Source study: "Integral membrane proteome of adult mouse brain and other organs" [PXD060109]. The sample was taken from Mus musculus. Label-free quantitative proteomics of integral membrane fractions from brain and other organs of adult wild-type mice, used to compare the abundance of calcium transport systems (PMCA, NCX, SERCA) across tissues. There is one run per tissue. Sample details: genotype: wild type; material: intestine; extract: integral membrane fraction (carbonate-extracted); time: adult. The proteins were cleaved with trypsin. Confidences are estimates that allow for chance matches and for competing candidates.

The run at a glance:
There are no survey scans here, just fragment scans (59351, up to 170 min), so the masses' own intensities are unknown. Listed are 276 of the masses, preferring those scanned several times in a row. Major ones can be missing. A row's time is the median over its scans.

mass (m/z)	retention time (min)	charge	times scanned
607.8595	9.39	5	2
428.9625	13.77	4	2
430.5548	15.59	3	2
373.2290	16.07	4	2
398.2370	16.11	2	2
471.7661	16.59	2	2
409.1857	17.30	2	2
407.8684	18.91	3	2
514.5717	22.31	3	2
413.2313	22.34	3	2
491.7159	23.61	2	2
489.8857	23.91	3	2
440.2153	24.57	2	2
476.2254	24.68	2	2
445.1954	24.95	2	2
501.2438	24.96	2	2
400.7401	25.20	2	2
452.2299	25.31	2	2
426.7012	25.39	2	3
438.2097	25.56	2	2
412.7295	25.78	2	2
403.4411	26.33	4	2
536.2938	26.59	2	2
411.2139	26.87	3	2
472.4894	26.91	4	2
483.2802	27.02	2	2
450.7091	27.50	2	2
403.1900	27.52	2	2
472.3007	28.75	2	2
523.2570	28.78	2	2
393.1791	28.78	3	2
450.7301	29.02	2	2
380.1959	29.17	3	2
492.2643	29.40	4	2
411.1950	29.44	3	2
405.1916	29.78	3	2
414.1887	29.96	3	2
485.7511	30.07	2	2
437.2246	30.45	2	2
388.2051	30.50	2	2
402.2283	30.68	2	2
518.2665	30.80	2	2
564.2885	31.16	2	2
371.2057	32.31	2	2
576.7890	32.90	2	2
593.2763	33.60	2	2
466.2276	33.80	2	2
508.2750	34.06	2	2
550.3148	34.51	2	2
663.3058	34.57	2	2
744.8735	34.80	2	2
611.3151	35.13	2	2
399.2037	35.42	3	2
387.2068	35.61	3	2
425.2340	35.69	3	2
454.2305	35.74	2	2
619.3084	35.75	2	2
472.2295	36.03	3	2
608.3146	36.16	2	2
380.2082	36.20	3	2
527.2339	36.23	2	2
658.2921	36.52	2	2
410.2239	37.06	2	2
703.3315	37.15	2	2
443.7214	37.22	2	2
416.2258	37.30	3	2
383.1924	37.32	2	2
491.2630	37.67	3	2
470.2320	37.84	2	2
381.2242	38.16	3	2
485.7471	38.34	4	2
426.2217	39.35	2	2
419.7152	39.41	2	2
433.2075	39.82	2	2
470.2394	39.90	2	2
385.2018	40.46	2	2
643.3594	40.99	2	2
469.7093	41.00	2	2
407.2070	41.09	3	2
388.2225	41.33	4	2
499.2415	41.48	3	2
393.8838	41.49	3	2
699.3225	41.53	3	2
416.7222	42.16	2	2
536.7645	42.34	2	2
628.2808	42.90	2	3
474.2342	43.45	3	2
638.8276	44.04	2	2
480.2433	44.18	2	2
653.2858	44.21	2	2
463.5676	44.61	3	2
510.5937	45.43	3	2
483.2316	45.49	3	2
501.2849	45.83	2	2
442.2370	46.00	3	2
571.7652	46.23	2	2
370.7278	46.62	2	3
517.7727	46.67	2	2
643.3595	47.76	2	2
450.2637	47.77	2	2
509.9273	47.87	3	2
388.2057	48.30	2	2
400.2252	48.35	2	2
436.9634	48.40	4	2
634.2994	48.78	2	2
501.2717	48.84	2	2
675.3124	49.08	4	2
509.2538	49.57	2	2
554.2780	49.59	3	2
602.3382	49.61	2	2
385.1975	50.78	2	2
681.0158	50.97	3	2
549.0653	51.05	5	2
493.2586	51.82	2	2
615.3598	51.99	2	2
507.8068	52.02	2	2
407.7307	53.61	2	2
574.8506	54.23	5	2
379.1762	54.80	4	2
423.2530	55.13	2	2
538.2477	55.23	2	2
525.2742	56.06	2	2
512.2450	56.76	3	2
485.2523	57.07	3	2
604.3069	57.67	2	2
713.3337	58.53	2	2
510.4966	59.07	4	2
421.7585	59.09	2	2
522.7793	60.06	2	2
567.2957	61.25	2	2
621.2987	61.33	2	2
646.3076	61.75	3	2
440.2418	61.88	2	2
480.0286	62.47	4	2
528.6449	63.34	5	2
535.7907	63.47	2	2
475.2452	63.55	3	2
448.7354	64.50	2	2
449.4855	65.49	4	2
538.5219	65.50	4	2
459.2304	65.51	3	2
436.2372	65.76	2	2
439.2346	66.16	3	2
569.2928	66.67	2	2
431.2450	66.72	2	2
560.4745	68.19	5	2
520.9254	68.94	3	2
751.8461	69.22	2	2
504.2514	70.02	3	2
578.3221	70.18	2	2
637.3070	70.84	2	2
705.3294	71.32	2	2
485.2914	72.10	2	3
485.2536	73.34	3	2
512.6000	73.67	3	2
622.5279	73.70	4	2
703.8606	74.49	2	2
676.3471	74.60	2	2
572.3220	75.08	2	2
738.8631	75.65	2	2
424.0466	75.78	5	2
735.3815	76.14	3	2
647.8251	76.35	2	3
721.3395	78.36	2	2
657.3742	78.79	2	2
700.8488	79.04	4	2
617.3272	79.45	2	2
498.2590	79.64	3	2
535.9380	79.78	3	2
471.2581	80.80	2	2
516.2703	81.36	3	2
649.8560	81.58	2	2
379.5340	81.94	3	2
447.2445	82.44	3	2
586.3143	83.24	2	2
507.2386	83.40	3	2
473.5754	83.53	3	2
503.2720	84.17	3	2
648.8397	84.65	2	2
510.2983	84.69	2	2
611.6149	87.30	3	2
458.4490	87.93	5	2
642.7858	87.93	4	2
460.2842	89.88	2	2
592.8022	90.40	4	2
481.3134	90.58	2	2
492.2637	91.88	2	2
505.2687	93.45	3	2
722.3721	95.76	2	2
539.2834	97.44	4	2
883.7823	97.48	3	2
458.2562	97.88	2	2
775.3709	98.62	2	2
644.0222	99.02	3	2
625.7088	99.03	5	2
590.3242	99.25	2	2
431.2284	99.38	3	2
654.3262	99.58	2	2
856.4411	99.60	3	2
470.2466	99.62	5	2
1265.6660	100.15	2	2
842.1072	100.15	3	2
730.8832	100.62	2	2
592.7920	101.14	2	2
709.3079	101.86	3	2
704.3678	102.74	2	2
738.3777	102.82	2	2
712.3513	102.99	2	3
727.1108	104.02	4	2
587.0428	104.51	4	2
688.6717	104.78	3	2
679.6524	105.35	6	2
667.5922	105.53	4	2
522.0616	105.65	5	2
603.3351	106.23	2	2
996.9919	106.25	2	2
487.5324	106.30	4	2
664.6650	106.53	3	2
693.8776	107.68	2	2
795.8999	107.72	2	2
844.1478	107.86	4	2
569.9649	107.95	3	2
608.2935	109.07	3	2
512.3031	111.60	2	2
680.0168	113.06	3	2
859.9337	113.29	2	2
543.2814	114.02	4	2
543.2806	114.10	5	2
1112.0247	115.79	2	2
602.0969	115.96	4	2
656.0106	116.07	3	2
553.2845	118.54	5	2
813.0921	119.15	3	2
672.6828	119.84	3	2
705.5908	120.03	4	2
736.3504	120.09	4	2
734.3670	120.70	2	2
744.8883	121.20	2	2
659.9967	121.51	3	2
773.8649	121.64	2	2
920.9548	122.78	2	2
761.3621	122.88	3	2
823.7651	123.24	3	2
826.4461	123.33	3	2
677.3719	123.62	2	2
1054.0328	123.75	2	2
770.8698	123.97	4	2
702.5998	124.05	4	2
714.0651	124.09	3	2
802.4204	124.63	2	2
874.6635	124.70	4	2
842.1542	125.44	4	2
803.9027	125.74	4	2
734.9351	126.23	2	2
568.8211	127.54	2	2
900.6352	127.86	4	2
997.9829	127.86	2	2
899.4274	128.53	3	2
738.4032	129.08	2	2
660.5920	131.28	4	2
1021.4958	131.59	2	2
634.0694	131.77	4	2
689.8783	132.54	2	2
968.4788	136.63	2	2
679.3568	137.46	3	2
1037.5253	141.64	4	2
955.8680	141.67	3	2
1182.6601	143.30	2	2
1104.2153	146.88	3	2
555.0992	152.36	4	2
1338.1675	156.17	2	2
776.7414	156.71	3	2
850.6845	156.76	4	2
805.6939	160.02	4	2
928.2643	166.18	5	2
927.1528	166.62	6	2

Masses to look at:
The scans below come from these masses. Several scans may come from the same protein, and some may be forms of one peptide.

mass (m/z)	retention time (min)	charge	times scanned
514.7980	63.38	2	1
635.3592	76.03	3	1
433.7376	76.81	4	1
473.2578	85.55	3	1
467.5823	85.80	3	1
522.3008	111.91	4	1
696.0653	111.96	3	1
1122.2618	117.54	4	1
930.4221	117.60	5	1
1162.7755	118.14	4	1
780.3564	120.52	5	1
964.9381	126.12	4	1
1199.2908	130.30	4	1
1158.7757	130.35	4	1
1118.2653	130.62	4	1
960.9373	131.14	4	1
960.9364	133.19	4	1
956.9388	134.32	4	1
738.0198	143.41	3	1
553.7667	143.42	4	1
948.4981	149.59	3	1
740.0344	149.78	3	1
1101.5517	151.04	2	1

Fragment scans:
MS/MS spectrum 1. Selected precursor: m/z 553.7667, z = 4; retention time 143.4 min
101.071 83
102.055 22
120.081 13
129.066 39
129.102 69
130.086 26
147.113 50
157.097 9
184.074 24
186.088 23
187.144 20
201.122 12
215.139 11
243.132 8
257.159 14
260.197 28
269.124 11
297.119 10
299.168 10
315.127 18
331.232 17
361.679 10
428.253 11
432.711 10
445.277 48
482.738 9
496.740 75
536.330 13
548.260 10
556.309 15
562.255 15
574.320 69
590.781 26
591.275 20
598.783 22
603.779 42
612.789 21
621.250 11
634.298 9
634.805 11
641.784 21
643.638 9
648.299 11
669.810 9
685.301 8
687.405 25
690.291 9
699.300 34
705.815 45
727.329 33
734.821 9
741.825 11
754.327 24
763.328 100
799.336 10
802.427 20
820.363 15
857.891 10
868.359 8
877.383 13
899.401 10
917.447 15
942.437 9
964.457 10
Fragment matches:
101.071  a2
102.055  Imm-E
129.066  b2
129.102  y1-H2O
130.086  y1-NH3
147.113  y1
186.088  b3
260.197  y2
297.119  int ENA-H2O
315.127  int ENA
331.232  y3
428.253  y4-NH3
445.277  y4
556.309  y5-H2O
574.320  y5
687.405  y6
741.825  y13-H2O^2+
802.427  y7
917.447  y8
964.457  y17^2+
Possible peptides:
#1 GAGVTLNVLEMTADDLENALK, carrying a calcium ion in place of two protons (+37.947 Da) at an undetermined site | 90%
Protein: UDP-glucuronosyltransferase 1A7 (Ugt1a7, Q6ZQM8) (or a close relative)

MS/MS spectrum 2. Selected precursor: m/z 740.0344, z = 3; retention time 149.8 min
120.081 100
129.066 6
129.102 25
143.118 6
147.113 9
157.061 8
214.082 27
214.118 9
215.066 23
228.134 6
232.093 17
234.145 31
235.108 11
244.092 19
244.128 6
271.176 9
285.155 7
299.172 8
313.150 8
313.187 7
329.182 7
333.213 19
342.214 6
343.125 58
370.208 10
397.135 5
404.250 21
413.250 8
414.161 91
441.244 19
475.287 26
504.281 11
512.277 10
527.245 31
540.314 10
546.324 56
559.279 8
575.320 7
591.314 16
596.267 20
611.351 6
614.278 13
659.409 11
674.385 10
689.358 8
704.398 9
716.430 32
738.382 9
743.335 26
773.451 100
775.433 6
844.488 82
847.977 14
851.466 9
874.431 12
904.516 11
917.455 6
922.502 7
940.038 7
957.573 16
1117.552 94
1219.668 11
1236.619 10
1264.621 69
Fragment matches: no assignments
Possible peptides: no confident match

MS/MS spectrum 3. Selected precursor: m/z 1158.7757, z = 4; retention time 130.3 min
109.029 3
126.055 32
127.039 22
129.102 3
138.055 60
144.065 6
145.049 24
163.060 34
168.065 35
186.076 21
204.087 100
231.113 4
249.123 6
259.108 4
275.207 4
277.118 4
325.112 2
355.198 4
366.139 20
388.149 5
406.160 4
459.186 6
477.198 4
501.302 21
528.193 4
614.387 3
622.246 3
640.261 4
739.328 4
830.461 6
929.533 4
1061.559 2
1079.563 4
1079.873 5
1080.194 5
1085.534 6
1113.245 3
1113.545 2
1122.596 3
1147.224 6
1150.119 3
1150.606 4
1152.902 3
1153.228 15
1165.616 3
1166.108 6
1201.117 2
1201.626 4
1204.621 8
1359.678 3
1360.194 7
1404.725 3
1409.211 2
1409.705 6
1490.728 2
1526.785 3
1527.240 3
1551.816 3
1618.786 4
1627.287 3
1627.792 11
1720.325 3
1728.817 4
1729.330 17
Fragment matches: no assignments
Possible peptides: unassigned

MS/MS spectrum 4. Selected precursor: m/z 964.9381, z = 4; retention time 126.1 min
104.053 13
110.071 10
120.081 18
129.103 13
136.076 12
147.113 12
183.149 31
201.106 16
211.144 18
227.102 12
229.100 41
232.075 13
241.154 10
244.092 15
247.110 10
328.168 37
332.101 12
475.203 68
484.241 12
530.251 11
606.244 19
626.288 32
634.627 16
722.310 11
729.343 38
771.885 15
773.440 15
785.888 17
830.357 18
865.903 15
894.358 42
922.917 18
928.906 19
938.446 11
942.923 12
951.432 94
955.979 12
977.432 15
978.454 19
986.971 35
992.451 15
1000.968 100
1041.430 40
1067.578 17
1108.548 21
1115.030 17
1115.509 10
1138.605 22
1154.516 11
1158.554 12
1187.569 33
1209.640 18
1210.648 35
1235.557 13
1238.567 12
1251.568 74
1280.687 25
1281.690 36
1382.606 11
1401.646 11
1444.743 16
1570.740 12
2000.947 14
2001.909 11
Fragment matches:
104.053  Imm-M
110.071  Imm-H
120.081  Imm-F
129.103  y1-H2O
136.076  Imm-Y
147.113  y1
183.149  int PL-CO
201.106  b2-H2O
211.144  int PL
229.100  int PM
244.092  int DQ
247.110  int VM[Oxidation]
328.168  int VPM
332.101  int C[Carbamidomethyl]NG
475.203  int PMVM[Oxidation]
606.244  int PMVM[Oxidation]M
626.288  y11^2+
634.627  b18^3+
722.310  y6
729.343  b14^2+
785.888  b15^2+
865.903  b16^2+
894.358  y8
922.917  b17^2+
928.906  y16^2+
938.446  b9
942.923  b18-NH3^2+
951.432  b18^2+
977.432  y9-CH4SO
992.451  b19-NH3^2+
1000.968  b19^2+
1041.430  y9
1108.548  b11
1154.516  y10
1187.569  y11-CH4SO
1251.568  y11
1382.606  y12
2000.947  b19
Possible peptides:
#1 AFITHSGSHGIYEGIC[Carbamidomethyl]NGVPMVM[Oxidation]MPLFGDQM[Oxidation]DNAK | 60%
#2 AFITHSGSHGIYEGIC[Carbamidomethyl]NGVPM[Oxidation]VMMPLFGDQM[Oxidation]DNAK | 20%
#3 AFITHSGSHGIYEGIC[Carbamidomethyl]NGVPMVMM[Oxidation]PLFGDQM[Oxidation]DNAK | 5%
The fragments leave the site open.
Protein: UDP-glucuronosyltransferase 1A7 (Ugt1a7, Q6ZQM8) (or a close relative)

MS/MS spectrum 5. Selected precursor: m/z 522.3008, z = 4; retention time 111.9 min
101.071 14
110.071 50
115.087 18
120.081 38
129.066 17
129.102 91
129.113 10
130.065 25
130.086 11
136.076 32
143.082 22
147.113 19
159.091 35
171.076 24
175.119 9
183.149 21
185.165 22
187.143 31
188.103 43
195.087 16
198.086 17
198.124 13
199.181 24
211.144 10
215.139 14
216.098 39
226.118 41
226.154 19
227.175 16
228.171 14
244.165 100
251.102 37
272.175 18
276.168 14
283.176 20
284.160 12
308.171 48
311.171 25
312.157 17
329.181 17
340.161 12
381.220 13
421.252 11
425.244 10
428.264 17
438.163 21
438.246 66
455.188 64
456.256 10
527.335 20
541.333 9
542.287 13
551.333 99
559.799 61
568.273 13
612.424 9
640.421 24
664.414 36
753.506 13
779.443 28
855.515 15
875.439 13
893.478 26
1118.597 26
Fragment matches:
101.071  Imm-Q
110.071  Imm-H
129.102  y1-H2O
130.086  y1-NH3
147.113  y1
159.091  Imm-W
183.149  int LP-CO
187.143  int TI-CO
188.103  a2
195.087  int GH
198.086  b2-H2O
198.124  int PQ-CO
199.181  int IL-CO
211.144  int LP
215.139  int TI
216.098  b2
226.118  int PQ
226.154  y2-H2O
227.175  int IL
228.171  int VK
244.165  y2
276.168  y5^2+
308.171  int LGH
311.171  b3-H2O
312.157  b3-NH3
329.181  b3
340.161  int PQN
381.220  y3
421.252  int LLGH
425.244  b4-NH3
428.264  b7^2+
438.246  y4
455.188  int PQND
527.335  int LVKW
541.333  b5
551.333  y5
559.799  y10^2+
568.273  int PQNDL
664.414  y6
779.443  y7
855.515  b7
893.478  y8
1118.597  y10
Possible peptides:
#1 NTILVKWLPQNDLLGHPK | 99%
Protein: UDP-glucuronosyltransferase 1A7 (Ugt1a7, Q6ZQM8) (or a close relative)

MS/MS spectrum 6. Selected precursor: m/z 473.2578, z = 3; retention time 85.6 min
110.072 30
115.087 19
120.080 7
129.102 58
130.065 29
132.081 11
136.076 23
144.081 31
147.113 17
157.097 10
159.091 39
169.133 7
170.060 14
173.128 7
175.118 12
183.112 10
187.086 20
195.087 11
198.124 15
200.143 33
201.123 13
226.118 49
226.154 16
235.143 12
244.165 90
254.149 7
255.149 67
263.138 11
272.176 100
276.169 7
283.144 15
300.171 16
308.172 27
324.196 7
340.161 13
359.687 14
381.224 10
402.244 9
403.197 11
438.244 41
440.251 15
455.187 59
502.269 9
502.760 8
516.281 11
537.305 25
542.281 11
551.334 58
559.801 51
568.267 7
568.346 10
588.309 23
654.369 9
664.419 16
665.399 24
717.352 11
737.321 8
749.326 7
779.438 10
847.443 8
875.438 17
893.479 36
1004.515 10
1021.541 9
Fragment matches:
110.072  Imm-H
129.102  y1-H2O
147.113  y1
159.091  Imm-W
195.087  int GH
198.124  int PQ-CO
226.118  int PQ
226.154  y2-H2O
244.165  y2
272.176  a2
276.169  y5^2+
300.171  b2
308.172  int LGH
324.196  y6-NH3^2+
340.161  int PQN
381.224  y3
438.244  y4
455.187  int PQND
502.269  y9-H2O^2+
502.760  y9-NH3^2+
551.334  y5
559.801  y10^2+
664.419  y6
737.321  b6-NH3
779.438  y7
893.479  y8
1004.515  y9-NH3
1021.541  y9
Possible peptides:
#1 WLPQNDLLGHPK | 50%
#2 WIPQNDLLGHPK | 50%
Leucine and isoleucine cannot be told apart here.
Protein: UDP-glucuronosyltransferase 1A7 (Ugt1a7, Q6ZQM8) (or a close relative)

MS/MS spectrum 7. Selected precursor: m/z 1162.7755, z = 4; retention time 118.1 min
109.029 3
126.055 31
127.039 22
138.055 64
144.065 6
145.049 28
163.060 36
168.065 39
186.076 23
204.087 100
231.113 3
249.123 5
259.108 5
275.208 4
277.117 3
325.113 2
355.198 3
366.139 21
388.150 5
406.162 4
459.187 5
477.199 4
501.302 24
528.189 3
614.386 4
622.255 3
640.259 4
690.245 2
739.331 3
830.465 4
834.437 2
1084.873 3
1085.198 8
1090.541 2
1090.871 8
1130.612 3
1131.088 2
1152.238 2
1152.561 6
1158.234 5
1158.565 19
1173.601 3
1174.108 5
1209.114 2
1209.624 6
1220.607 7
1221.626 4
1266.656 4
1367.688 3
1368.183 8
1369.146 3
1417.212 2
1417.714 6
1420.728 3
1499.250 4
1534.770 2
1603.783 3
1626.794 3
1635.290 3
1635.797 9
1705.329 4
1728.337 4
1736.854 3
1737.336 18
Fragment matches:
138.055  oxonium HexNAc fragment
144.065  oxonium HexNAc fragment
168.065  oxonium HexNAc-2H2O
186.076  oxonium HexNAc-H2O
204.087  oxonium HexNAc
249.123  a2
259.108  b2-H2O
275.208  y2
277.117  b2
355.198  int PEK
366.139  oxonium HexHexNAc
388.150  b3-H2O
406.162  b3
459.187  b4-H2O
477.199  b4
501.302  y4
528.189  oxonium Hex2HexNAc
614.386  y5
622.255  b5-H2O
640.259  b5
739.331  b6
830.465  y7
1090.541  Y0^3+
1090.871  Y0^3+ isotope
1158.234  Y1^3+
1158.565  Y1^3+ isotope
1173.601  y22^2+
1174.108  y22^2+ isotope
1209.114  y23^2+
1209.624  y23^2+ isotope
1220.607  y11
1420.728  y13
1635.290  Y0^2+
1635.797  Y0^2+ isotope
1736.854  Y1^2+
Possible peptides:
#1 EFEAYVN[Glycan:HexNAc2Hex6]ASGEHGIVVFSLGSM[Oxidation]VSEIPEKK | 90%
Protein: UDP-glucuronosyltransferase 1A7 (Ugt1a7, Q6ZQM8) (or a close relative)

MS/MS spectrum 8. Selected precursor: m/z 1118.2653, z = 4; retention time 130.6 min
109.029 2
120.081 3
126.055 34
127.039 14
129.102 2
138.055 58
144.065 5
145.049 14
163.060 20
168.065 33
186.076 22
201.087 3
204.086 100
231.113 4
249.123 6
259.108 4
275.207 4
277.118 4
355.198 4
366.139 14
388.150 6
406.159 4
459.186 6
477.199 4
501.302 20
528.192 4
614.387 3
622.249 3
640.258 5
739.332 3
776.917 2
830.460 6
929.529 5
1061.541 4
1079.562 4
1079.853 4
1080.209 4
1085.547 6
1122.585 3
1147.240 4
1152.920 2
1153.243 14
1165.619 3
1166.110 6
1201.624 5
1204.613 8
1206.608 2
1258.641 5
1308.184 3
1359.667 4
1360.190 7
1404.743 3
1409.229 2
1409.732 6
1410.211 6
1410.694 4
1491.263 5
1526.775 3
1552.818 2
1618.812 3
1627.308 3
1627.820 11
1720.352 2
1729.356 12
Fragment matches:
120.081  Imm-F
129.102  y1-H2O
138.055  oxonium HexNAc fragment
144.065  oxonium HexNAc fragment
168.065  oxonium HexNAc-2H2O
186.076  oxonium HexNAc-H2O
201.087  int EA
204.086  oxonium HexNAc
249.123  a2
259.108  b2-H2O
275.207  y2
277.118  b2
355.198  int PEK
366.139  oxonium HexHexNAc
388.150  b3-H2O
406.159  b3
459.186  b4-H2O
477.199  b4
501.302  y4
528.192  oxonium Hex2HexNAc
614.387  y5
622.249  b5-H2O
640.258  b5
739.332  b6
830.460  y7
929.529  y8
1152.920  Y1^3+
1165.619  y22^2+
1204.613  y11
1404.743  y13
1627.308  Y0^2+
1627.820  Y0^2+ isotope
Possible peptides:
#1 EFEAYVN[Glycan:HexNAc2Hex5]ASGEHGIVVFSLGSMVSEIPEKK | 90%
Protein: UDP-glucuronosyltransferase 1A7 (Ugt1a7, Q6ZQM8) (or a close relative)

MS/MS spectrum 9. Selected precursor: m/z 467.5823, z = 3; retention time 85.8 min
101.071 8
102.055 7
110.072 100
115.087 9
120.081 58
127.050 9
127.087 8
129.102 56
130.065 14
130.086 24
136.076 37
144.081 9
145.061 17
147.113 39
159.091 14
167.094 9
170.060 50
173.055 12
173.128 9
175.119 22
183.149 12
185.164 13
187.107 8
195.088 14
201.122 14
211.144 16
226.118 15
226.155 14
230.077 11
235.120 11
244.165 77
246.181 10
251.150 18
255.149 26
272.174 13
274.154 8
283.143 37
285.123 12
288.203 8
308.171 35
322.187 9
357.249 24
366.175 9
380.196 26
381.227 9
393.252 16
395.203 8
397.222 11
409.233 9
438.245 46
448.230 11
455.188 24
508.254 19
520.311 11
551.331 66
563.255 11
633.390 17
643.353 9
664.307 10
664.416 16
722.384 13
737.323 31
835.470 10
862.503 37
Fragment matches:
101.071  Imm-Q
110.072  Imm-H
129.102  y1-H2O
130.086  y1-NH3
147.113  y1
159.091  Imm-W
226.155  y2-H2O
244.165  y2
272.174  a2
308.171  int LGH
381.227  y3
397.222  b3
438.245  y4
508.254  b4-NH3
551.331  y5
664.416  y6
737.323  b6
Possible peptides:
#1 WLPQN[Ammonia-loss]DLLGHPK | 40%
#2 WLPQ[Ammonia-loss]NDLLGHPK | 15%
#3 WIPQ[Ammonia-loss]NDLLGHPK | 15%
#4 anything else | 30%
Protein: UDP-glucuronosyltransferase 1A7 (Ugt1a7, Q6ZQM8) (or a close relative), if the peptide is right

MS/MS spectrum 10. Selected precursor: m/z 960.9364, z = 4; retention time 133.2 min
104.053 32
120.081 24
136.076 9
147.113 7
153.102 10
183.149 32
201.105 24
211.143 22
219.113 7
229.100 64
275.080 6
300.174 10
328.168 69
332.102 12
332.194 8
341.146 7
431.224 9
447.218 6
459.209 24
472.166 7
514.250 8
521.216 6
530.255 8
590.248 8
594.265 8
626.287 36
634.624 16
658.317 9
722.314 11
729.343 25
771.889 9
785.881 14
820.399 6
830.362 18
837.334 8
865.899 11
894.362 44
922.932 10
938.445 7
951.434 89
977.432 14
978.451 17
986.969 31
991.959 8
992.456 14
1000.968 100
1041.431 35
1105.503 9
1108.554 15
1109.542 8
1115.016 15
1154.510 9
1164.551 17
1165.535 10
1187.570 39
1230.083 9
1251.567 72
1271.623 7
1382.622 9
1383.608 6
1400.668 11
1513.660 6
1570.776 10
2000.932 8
Fragment matches:
104.053  Imm-M
120.081  Imm-F
136.076  Imm-Y
147.113  y1
183.149  int PL-CO
201.105  b2-H2O
211.143  int PL
219.113  b2
229.100  int PM
275.080  int C[Carbamidomethyl]N
328.168  int VPM
332.102  int C[Carbamidomethyl]NG
332.194  b3
447.218  y4
459.209  int PMVM
521.216  y9^2+
530.255  y5-CH4SO
590.248  int PMVMM
594.265  y5
626.287  y11^2+
634.624  b18^3+
658.317  y6-CH4SO
722.314  y6
729.343  b14^2+
785.881  b15^2+
830.362  y8-CH4SO
837.334  y7
865.899  b16^2+
894.362  y8
922.932  b17^2+
938.445  b9
951.434  b18^2+
977.432  y9-CH4SO
991.959  b19-H2O^2+
992.456  b19-NH3^2+
1000.968  b19^2+
1041.431  y9
1108.554  b11
1115.016  b21^2+
1154.510  y10
1164.551  b22^2+
1187.570  y11-CH4SO
1230.083  b23^2+
1251.567  y11
1271.623  b12
1382.622  y12
1400.668  b13
1513.660  y13
1570.776  b15
2000.932  b19
Possible peptides:
#1 AFITHSGSHGIYEGIC[Carbamidomethyl]NGVPMVMMPLFGDQM[Oxidation]DNAK | 99%
Protein: UDP-glucuronosyltransferase 1A7 (Ugt1a7, Q6ZQM8) (or a close relative)

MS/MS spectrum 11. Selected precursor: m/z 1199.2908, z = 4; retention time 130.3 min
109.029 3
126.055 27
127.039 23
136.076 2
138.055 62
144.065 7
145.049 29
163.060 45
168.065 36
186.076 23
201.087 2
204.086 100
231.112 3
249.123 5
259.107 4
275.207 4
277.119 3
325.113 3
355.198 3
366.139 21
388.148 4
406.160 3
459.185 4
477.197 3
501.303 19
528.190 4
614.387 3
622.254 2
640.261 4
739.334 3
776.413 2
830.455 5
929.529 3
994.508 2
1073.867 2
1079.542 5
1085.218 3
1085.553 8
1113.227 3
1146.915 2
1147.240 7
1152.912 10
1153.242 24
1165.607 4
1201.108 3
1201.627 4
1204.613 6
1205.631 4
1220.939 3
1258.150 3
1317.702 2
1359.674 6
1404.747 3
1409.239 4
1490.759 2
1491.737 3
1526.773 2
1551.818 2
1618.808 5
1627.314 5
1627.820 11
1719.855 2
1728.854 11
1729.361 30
Fragment matches:
136.076  Imm-Y
138.055  oxonium HexNAc fragment
144.065  oxonium HexNAc fragment
168.065  oxonium HexNAc-2H2O
186.076  oxonium HexNAc-H2O
201.087  int EA
204.086  oxonium HexNAc
249.123  a2
259.107  b2-H2O
275.207  y2
277.119  b2
355.198  int PEK
366.139  oxonium HexHexNAc
388.148  b3-H2O
406.160  b3
459.185  b4-H2O
477.197  b4
501.303  y4
528.190  oxonium Hex2HexNAc
614.387  y5
622.254  b5-H2O
640.261  b5
739.334  b6
776.413  y14^2+
830.455  y7
929.529  y8
1085.218  Y0^3+
1085.553  Y0^3+ isotope
1152.912  Y1^3+
1153.242  Y1^3+ isotope
1165.607  y22^2+
1201.108  y23^2+
1204.613  y11
1258.150  y24^2+
1317.702  y12
1404.747  y13
1551.818  y14
1627.314  Y0^2+
1627.820  Y0^2+ isotope
1728.854  Y1^2+
1729.361  Y1^2+ isotope
Possible peptides:
#1 EFEAYVN[Glycan:HexNAc2Hex7]ASGEHGIVVFSLGSMVSEIPEKK | 90%
Protein: UDP-glucuronosyltransferase 1A7 (Ugt1a7, Q6ZQM8) (or a close relative)

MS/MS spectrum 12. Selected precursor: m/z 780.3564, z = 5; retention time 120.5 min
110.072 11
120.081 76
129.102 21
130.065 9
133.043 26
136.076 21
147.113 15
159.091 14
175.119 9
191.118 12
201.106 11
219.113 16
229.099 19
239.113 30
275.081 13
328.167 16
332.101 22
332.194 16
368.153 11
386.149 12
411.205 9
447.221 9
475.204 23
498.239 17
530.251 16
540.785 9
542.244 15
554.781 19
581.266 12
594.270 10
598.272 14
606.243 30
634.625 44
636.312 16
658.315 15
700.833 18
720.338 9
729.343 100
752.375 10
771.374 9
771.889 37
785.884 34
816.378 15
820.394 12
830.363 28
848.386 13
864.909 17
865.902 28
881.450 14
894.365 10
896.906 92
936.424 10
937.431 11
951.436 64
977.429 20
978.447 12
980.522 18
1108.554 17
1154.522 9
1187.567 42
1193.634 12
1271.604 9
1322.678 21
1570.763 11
Fragment matches: no assignments
Possible peptides: unknown

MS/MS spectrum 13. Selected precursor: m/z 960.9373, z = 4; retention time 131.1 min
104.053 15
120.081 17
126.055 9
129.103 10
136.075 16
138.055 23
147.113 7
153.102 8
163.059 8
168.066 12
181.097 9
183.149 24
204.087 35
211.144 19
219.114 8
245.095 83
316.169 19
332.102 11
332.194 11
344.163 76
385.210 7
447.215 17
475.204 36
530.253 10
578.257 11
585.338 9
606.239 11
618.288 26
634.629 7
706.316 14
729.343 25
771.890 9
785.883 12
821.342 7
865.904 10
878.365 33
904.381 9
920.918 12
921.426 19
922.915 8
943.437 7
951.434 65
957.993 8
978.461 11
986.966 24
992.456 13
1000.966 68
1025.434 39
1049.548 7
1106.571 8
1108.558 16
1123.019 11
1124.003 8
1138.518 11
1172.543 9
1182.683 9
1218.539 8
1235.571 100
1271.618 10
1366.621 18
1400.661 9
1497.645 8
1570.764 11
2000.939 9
The same precursor as scan 10, but 2 min earlier. A modification may sit on another residue here, which would move the fragments between the two sites. The peaks in common include that scan's b16^2+, b17^2+, b18^2+, b18^3+, b19, b19^2+, y1 and y4.
Fragment matches:
104.053  Imm-M
120.081  Imm-F
129.103  y1-H2O
136.075  Imm-Y
147.113  y1
183.149  int PL-CO
211.144  int PL
219.114  b2
245.095  int PM[Oxidation]
332.102  int C[Carbamidomethyl]NG
332.194  b3
344.163  int VPM[Oxidation]
447.215  y4
475.204  int PM[Oxidation]VM
578.257  y5
618.288  y11^2+
634.629  b18^3+
706.316  y6
729.343  b14^2+
785.883  b15^2+
821.342  y7
865.904  b16^2+
878.365  y8
920.918  y16^2+
921.426  y16^2+ isotope
922.915  b17^2+
951.434  b18^2+
992.456  b19-NH3^2+
1000.966  b19^2+
1025.434  y9
1108.558  b11
1123.019  b21^2+
1138.518  y10
1172.543  b22^2+
1218.539  y11-NH3
1235.571  y11
1271.618  b12
1366.621  y12
1400.661  b13
1497.645  y13
1570.764  b15
2000.939  b19
Possible peptides:
#1 AFITHSGSHGIYEGIC[Carbamidomethyl]NGVPM[Oxidation]VMMPLFGDQMDNAK | 98%
Protein: UDP-glucuronosyltransferase 1A7 (Ugt1a7, Q6ZQM8) (or a close relative)

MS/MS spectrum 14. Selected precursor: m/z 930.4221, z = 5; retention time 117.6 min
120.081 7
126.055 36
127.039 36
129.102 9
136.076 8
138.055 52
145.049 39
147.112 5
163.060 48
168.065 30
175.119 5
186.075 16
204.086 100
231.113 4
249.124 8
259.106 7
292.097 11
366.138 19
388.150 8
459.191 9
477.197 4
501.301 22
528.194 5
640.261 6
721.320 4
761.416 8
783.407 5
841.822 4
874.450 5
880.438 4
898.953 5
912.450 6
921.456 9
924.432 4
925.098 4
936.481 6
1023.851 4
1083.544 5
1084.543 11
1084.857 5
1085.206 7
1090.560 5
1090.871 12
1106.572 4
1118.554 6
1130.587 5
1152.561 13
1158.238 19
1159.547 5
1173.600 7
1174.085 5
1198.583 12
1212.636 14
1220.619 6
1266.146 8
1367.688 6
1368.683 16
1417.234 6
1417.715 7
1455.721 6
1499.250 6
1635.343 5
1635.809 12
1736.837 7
Fragment matches: no assignments
Possible peptides: none found

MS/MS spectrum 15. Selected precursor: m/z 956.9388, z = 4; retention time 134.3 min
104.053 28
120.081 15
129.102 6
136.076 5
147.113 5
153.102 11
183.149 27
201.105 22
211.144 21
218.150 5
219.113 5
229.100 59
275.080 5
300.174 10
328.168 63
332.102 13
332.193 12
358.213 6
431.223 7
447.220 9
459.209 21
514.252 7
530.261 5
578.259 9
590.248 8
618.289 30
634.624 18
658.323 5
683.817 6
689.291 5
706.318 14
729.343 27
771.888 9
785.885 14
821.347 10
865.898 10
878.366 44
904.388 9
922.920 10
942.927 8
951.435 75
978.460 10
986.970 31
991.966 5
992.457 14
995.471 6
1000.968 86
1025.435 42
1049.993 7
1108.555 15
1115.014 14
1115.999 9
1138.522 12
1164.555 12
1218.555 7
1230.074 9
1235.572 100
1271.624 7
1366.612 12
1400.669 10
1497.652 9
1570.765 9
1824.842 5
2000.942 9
Relative to scan 10, this peptide measures about 15.99 Da lighter. Recurring here: scan 10's b18^3+, b19, b19^2+, b21^2+, b22^2+, b23^2+, y1 and y4. Moved by the same mass: scan 10's y6 to 706.318, y7 to 821.347, y8 to 878.366, y9 to 1025.435, y10 to 1138.522.
Fragment matches:
104.053  Imm-M
120.081  Imm-F
129.102  y1-H2O
136.076  Imm-Y
147.113  y1
183.149  int PL-CO
201.105  int PM-CO
211.144  int PL
218.150  y2
219.113  b2
229.100  int PM
275.080  int C[Carbamidomethyl]N
328.168  int VPM
332.102  int C[Carbamidomethyl]NG
332.193  b3
358.213  int PLF
447.220  y4
459.209  int PMVM
530.261  int PLFGD
578.259  y5
590.248  int PMVMM
618.289  y11^2+
634.624  b18^3+
658.323  int PLFGDQ
683.817  y12^2+
689.291  y6-NH3
706.318  y6
729.343  b14^2+
785.885  b15^2+
821.347  y7
865.898  b16^2+
878.366  y8
922.920  b17^2+
942.927  b18-NH3^2+
951.435  b18^2+
991.966  b19-H2O^2+
992.457  b19-NH3^2+
995.471  b10
1000.968  b19^2+
1025.435  y9
1108.555  b11
1115.014  b21^2+
1138.522  y10
1164.555  b22^2+
1218.555  y11-NH3
1230.074  b23^2+
1235.572  y11
1271.624  b12
1366.612  y12
1400.669  b13
1497.652  y13
1570.765  b15
2000.942  b19
Possible peptides:
#1 AFITHSGSHGIYEGIC[Carbamidomethyl]NGVPMVMMPLFGDQMDNAK | 99%
Protein: UDP-glucuronosyltransferase 1A7 (Ugt1a7, Q6ZQM8) (or a close relative)

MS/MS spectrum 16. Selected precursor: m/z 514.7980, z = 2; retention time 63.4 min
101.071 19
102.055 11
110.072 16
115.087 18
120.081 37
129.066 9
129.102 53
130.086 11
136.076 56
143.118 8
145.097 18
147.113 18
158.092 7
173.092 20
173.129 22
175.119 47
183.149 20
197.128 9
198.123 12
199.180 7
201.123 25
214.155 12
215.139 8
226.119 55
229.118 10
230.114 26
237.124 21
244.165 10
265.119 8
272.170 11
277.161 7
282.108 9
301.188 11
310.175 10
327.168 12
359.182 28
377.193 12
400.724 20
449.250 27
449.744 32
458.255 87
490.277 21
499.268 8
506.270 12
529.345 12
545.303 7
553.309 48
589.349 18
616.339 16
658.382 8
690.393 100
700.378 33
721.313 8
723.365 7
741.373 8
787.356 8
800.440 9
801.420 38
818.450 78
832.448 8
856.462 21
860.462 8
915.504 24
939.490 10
Fragment matches:
101.071  Imm-Q
158.092  y1-NH3
175.119  y1
183.149  a2
327.168  int PQT
359.182  y2-H2O
377.193  y2
400.724  y6-H2O^2+
449.250  y7-H2O^2+
449.744  y7-NH3^2+
458.255  y7^2+
490.277  y3
589.349  y4
690.393  y5
800.440  y6-H2O
801.420  y6-NH3
818.450  y6
915.504  y7
Possible peptides:
#1 IPQTVLW[Oxidation]R | 90%
Protein: UDP-glucuronosyltransferase 1A7 (Ugt1a7, Q6ZQM8) (or a close relative)

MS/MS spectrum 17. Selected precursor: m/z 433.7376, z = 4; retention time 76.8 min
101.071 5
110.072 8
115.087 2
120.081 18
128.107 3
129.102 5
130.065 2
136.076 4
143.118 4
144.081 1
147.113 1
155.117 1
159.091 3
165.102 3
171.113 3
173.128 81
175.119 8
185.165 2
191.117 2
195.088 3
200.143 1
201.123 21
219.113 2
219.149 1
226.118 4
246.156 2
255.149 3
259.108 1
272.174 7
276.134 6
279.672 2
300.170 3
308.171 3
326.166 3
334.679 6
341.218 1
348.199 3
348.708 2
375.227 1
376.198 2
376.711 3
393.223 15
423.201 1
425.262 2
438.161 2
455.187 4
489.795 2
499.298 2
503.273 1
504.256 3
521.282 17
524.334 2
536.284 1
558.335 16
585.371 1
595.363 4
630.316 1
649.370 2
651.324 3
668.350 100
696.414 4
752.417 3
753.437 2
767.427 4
Fragment matches:
101.071  Imm-Q
110.072  Imm-H
159.091  Imm-W
175.119  y1
272.174  a2
279.672  y4^2+
300.170  b2
308.171  int LGH
348.199  y5^2+
376.711  y6^2+
455.187  int PQND
489.795  y8^2+
521.282  int HPK[Carbamidomethyl]T
558.335  y4
752.417  y6
Possible peptides:
#1 WLPQNDLLGHPK[Carbamidomethyl]TR | 60%
#2 WIPQNDLLGHPK[Carbamidomethyl]TR | 10%
#3 anything else | 30%
Leucine and isoleucine cannot be told apart here.
Protein: UDP-glucuronosyltransferase 1A7 (Ugt1a7, Q6ZQM8) (or a close relative), if the peptide is right

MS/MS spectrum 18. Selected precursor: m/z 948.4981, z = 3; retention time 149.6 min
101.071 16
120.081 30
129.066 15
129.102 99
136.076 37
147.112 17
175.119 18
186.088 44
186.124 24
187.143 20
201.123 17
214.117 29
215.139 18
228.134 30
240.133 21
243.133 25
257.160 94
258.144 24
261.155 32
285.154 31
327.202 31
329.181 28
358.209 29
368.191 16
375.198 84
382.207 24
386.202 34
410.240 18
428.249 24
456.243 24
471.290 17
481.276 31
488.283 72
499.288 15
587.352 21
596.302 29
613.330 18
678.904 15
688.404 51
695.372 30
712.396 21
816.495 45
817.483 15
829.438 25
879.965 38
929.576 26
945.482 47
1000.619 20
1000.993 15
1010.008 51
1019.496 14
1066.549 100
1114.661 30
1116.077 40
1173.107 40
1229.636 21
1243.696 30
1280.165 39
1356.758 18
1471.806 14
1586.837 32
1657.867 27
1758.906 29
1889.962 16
Compared with scan 1, the neutral mass is about 631.43 Da heavier. Shared peaks include that scan's b2, b3 and y1. Shifted by that mass, divided by the ion's charge: scan 1's y17^2+ to 1280.165 (y23^2+ here).
Fragment matches:
101.071  a2
129.066  b2
129.102  y1-H2O
147.112  y1
186.088  b3
186.124  int NV-CO
187.143  int TL-CO
201.123  int VT
214.117  int NV
215.139  int TL
228.134  int LN
240.133  int GVT-H2O
243.133  int LE
257.160  a4
258.144  int GVT
261.155  y2
285.154  b4
327.202  int LNV
329.181  int TLN
358.209  a5
368.191  b5-H2O
375.198  y3
386.202  b5
428.249  int VTLN
456.243  int NVLE
471.290  a6
481.276  b6-H2O
488.283  y4
499.288  b6
587.352  y5
596.302  b7-NH3
613.330  b7
678.904  y12^2+
688.404  y6
695.372  b8-NH3
712.396  b8
816.495  y7
829.438  y15^2+
879.965  y16^2+
929.576  y8
945.482  y17^2+
1000.619  y9
1000.993  y18-H2O^2+
1010.008  y18^2+
1066.549  y19^2+
1114.661  y10
1116.077  y20^2+
1173.107  y21^2+
1229.636  y22^2+
1243.696  y11
1280.165  y23^2+
1471.806  y13
1586.837  y14
1657.867  y15
1758.906  y16
1889.962  y17
Possible peptides:
#1 GAGVTLNVLEMTADDLENALKTVINNK | 99%
Protein: UDP-glucuronosyltransferase 1A7 (Ugt1a7, Q6ZQM8) (or a close relative)

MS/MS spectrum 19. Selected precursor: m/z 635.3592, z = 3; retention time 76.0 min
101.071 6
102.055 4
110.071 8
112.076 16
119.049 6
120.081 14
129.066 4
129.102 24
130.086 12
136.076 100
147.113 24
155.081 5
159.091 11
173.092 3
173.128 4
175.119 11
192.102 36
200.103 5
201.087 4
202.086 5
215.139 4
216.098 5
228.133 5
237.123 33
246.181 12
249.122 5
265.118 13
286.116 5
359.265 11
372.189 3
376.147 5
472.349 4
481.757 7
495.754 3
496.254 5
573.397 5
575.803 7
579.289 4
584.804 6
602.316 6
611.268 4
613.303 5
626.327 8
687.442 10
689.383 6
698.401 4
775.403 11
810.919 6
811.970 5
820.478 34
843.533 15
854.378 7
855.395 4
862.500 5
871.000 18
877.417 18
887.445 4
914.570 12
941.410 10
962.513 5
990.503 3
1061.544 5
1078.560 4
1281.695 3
Fragment matches:
129.102  y1-H2O
130.086  y1-NH3
136.076  Imm-Y
147.113  y1
215.139  int TI
216.098  int NT
228.133  int NL
237.123  a2
246.181  y2
265.118  b2
359.265  y3
372.189  int K[Formyl]NT
472.349  y4
495.754  b9^2+
573.397  y5
579.289  b5
687.442  y6
811.970  y15-NH3^2+
820.478  y15^2+
843.533  y7
871.000  y16^2+
877.417  b8
914.570  y8
990.503  b9
1061.544  b10
Possible peptides:
#1 YTGTRPSNLAK[Formyl]NTILVK | 90%
Protein: UDP-glucuronosyltransferase 1A7 (Ugt1a7, Q6ZQM8) (or a close relative)

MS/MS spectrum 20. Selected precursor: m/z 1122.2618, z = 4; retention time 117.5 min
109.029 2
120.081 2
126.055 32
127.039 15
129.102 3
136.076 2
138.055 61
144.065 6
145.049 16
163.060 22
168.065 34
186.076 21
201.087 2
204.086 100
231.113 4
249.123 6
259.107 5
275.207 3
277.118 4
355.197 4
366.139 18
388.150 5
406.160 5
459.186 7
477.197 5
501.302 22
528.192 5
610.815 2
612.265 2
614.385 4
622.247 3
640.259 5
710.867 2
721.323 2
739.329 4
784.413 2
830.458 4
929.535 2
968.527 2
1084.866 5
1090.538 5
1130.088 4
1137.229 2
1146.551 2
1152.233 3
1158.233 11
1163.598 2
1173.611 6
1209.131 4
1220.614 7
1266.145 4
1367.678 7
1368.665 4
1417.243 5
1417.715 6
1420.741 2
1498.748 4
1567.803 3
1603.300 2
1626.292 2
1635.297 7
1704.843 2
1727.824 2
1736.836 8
Fragment matches:
120.081  Imm-F
129.102  y1-H2O
136.076  Imm-Y
138.055  oxonium HexNAc fragment
144.065  oxonium HexNAc fragment
168.065  oxonium HexNAc-2H2O
186.076  oxonium HexNAc-H2O
201.087  int EA
204.086  oxonium HexNAc
249.123  a2
259.107  b2-H2O
275.207  y2
277.118  b2
355.197  int PEK
366.139  oxonium HexHexNAc
388.150  b3-H2O
406.160  b3
459.186  b4-H2O
477.197  b4
501.302  y4
528.192  oxonium Hex2HexNAc
610.815  y11^2+
612.265  a5
614.385  y5
622.247  b5-H2O
640.259  b5
710.867  y13^2+
721.323  b6-H2O
739.329  b6
784.413  y14^2+
830.458  y7
929.535  y8
968.527  y18^2+
1090.538  Y0^3+
1130.088  y21^2+
1146.551  y10-NH3
1158.233  Y1^3+
1163.598  y10
1173.611  y22^2+
1209.131  y23^2+
1220.614  y11
1266.145  y24^2+
1420.741  y13
1567.803  y14
1635.297  Y0^2+
1736.836  Y1^2+
Possible peptides:
#1 EFEAYVN[Glycan:HexNAc2Hex5]ASGEHGIVVFSLGSM[Oxidation]VSEIPEKK | 90%
Protein: UDP-glucuronosyltransferase 1A7 (Ugt1a7, Q6ZQM8) (or a close relative)

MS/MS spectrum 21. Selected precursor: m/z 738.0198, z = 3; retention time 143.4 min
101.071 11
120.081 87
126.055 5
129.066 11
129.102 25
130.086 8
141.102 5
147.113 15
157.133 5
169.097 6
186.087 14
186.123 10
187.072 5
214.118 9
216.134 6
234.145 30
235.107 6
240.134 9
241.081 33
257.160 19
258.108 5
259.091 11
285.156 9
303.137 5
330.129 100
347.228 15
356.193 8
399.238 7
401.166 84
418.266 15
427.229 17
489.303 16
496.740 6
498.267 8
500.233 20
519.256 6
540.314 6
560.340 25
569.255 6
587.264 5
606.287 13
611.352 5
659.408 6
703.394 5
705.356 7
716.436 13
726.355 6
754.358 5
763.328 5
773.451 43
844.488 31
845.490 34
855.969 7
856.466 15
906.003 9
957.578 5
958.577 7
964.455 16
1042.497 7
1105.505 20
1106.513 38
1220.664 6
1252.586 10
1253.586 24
Fragment matches:
101.071  a2
129.066  b2
129.102  y1-H2O
130.086  y1-NH3
147.113  y1
186.087  b3
257.160  a4
285.156  b4
964.455  y17^2+
1042.497  y19^2+
1105.505  b11-H2O
Possible peptides:
#1 GAGVTLNVLEMTADDLENALK + a calcium ion in place of two protons (+37.947 Da) (site open) | 25%
#2 anything else | 75%
Protein: UDP-glucuronosyltransferase 1A7 (Ugt1a7, Q6ZQM8) (or a close relative), if the peptide is right

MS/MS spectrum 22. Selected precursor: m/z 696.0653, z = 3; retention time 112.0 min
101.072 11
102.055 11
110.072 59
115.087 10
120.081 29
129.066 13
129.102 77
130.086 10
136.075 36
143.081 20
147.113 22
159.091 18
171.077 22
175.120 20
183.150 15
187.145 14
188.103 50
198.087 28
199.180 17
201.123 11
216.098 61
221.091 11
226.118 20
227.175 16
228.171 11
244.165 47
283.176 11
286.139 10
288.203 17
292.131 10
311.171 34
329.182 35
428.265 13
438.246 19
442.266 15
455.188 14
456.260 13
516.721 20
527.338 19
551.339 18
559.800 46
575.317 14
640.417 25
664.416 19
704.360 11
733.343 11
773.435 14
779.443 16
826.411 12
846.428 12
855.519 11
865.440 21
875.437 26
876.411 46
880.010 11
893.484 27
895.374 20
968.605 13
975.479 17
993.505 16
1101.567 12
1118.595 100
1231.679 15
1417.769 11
Same neutral mass as scan 5, at another charge and at about the same time. Recurring here: that scan's y1, y2, y4, y6, y7, y8, y10 and y10^2+.
Fragment matches:
101.072  Imm-Q
110.072  Imm-H
129.102  y1-H2O
130.086  y1-NH3
147.113  y1
159.091  Imm-W
188.103  a2
198.087  b2-H2O
199.180  int IL-CO
216.098  b2
226.118  int PQ
227.175  int IL
228.171  int VK
244.165  y2
311.171  b3-H2O
329.182  b3
428.265  int KWL
438.246  y4
442.266  b4
455.188  int PQND
527.338  int LVKW
559.800  y10^2+
664.416  y6
773.435  y13^2+
779.443  y7
855.519  b7
893.484  y8
968.605  b8
1101.567  y10-NH3
1118.595  y10
1231.679  y11
1417.769  y12
Possible peptides:
#1 NTILVKWLPQNDLLGHPK | 99%
Protein: UDP-glucuronosyltransferase 1A7 (Ugt1a7, Q6ZQM8) (or a close relative)

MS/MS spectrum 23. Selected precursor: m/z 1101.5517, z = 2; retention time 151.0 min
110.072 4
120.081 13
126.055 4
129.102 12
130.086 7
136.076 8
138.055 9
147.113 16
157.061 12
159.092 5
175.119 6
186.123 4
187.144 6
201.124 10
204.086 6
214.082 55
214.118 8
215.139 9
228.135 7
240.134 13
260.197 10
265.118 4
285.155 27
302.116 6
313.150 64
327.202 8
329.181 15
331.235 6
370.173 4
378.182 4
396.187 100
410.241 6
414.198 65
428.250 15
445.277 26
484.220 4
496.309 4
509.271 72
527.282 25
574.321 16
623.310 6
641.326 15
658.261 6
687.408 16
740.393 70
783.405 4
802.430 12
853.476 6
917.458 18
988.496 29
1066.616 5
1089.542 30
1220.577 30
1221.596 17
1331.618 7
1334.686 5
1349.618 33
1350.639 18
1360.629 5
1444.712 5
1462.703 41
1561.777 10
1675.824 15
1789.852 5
Relative to scan 1, the neutral mass is about 9.95 Da lighter. Recurring here: scan 1's y1, y2, y3, y4, y5, y6, y7 and y8.
Fragment matches:
129.102  y1-H2O
130.086  y1-NH3
147.113  y1
157.061  b2
186.123  int NV-CO
187.144  int TL-CO
201.124  int VT
214.082  b3
214.118  int NV
215.139  int TL
228.135  int LN
260.197  y2
285.155  a4
313.150  b4
327.202  int LNV
329.181  int TLN
331.235  y3
396.187  b5-H2O
414.198  b5
428.250  y4-NH3
445.277  y4
509.271  b6-H2O
527.282  b6
574.321  y5
623.310  b7-H2O
641.326  b7
687.408  y6
740.393  b8
802.430  y7
853.476  b9
917.458  y8
988.496  y9
1089.542  y10
1220.577  y11
1331.618  y12-H2O
1349.618  y12
1462.703  y13
1561.777  y14
1675.824  y15
Possible peptides:
#1 [Formyl]-GAGVTLNVLEMTADDLENALK | 90%
Protein: UDP-glucuronosyltransferase 1A7 (Ugt1a7, Q6ZQM8) (or a close relative)

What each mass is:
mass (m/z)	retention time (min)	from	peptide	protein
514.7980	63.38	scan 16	IPQTVLW[Oxidation]R	Ugt1a7 (or a close relative)
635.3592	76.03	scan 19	YTGTRPSNLAK[Formyl]NTILVK	Ugt1a7 (or a close relative)
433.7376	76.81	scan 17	WLPQNDLLGHPK[Carbamidomethyl]TR (uncertain)	Ugt1a7 (or a close relative), if the peptide is right
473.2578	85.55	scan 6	WLPQNDLLGHPK (I or L uncertain)	Ugt1a7 (or a close relative)
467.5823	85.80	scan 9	WLPQN[Ammonia-loss]DLLGHPK (only a guess)	Ugt1a7 (or a close relative), if the peptide is right
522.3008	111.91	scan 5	NTILVKWLPQNDLLGHPK	Ugt1a7 (or a close relative)
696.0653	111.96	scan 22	NTILVKWLPQNDLLGHPK	Ugt1a7 (or a close relative)
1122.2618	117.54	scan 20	EFEAYVN[Glycan:HexNAc2Hex5]ASGEHGIVVFSLGSM[Oxidation]VSEIPEKK	Ugt1a7 (or a close relative)
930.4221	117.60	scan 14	no label	-
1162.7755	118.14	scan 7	EFEAYVN[Glycan:HexNAc2Hex6]ASGEHGIVVFSLGSM[Oxidation]VSEIPEKK	Ugt1a7 (or a close relative)
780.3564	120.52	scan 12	no label	-
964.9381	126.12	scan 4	AFITHSGSHGIYEGIC[Carbamidomethyl]NGVPMVM[Oxidation]MPLFGDQM[Oxidation]DNAK (site uncertain)	Ugt1a7 (or a close relative)
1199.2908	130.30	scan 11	EFEAYVN[Glycan:HexNAc2Hex7]ASGEHGIVVFSLGSMVSEIPEKK	Ugt1a7 (or a close relative)
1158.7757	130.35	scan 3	no label	-
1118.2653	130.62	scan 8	EFEAYVN[Glycan:HexNAc2Hex5]ASGEHGIVVFSLGSMVSEIPEKK	Ugt1a7 (or a close relative)
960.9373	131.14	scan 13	AFITHSGSHGIYEGIC[Carbamidomethyl]NGVPM[Oxidation]VMMPLFGDQMDNAK	Ugt1a7 (or a close relative)
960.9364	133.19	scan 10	AFITHSGSHGIYEGIC[Carbamidomethyl]NGVPMVMMPLFGDQM[Oxidation]DNAK	Ugt1a7 (or a close relative)
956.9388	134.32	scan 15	AFITHSGSHGIYEGIC[Carbamidomethyl]NGVPMVMMPLFGDQMDNAK	Ugt1a7 (or a close relative)
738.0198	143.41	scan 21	GAGVTLNVLEMTADDLENALK with a calcium ion in place of two protons (+37.947 Da); the site is not settled (only a guess)	Ugt1a7 (or a close relative), if the peptide is right
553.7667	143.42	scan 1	GAGVTLNVLEMTADDLENALK + a calcium ion in place of two protons (+37.947 Da) (site open)	Ugt1a7 (or a close relative)
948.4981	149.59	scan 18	GAGVTLNVLEMTADDLENALKTVINNK	Ugt1a7 (or a close relative)
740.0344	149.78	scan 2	no label	-
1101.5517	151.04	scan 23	[Formyl]-GAGVTLNVLEMTADDLENALK	Ugt1a7 (or a close relative)

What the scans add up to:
- Scans 1, 4, 5, 6, 7, 8, 10, 11, 13, 15, 16, 18, 19, 20, 22 and 23: 8 peptides of UDP-glucuronosyltransferase 1A7 (Ugt1a7, Q6ZQM8). These scans cover residues 287-316, 327-363, 366-400 and 406-432 of its 531 residues. Each could also come from a close relative. Scans 9, 17 and 21 may belong here too.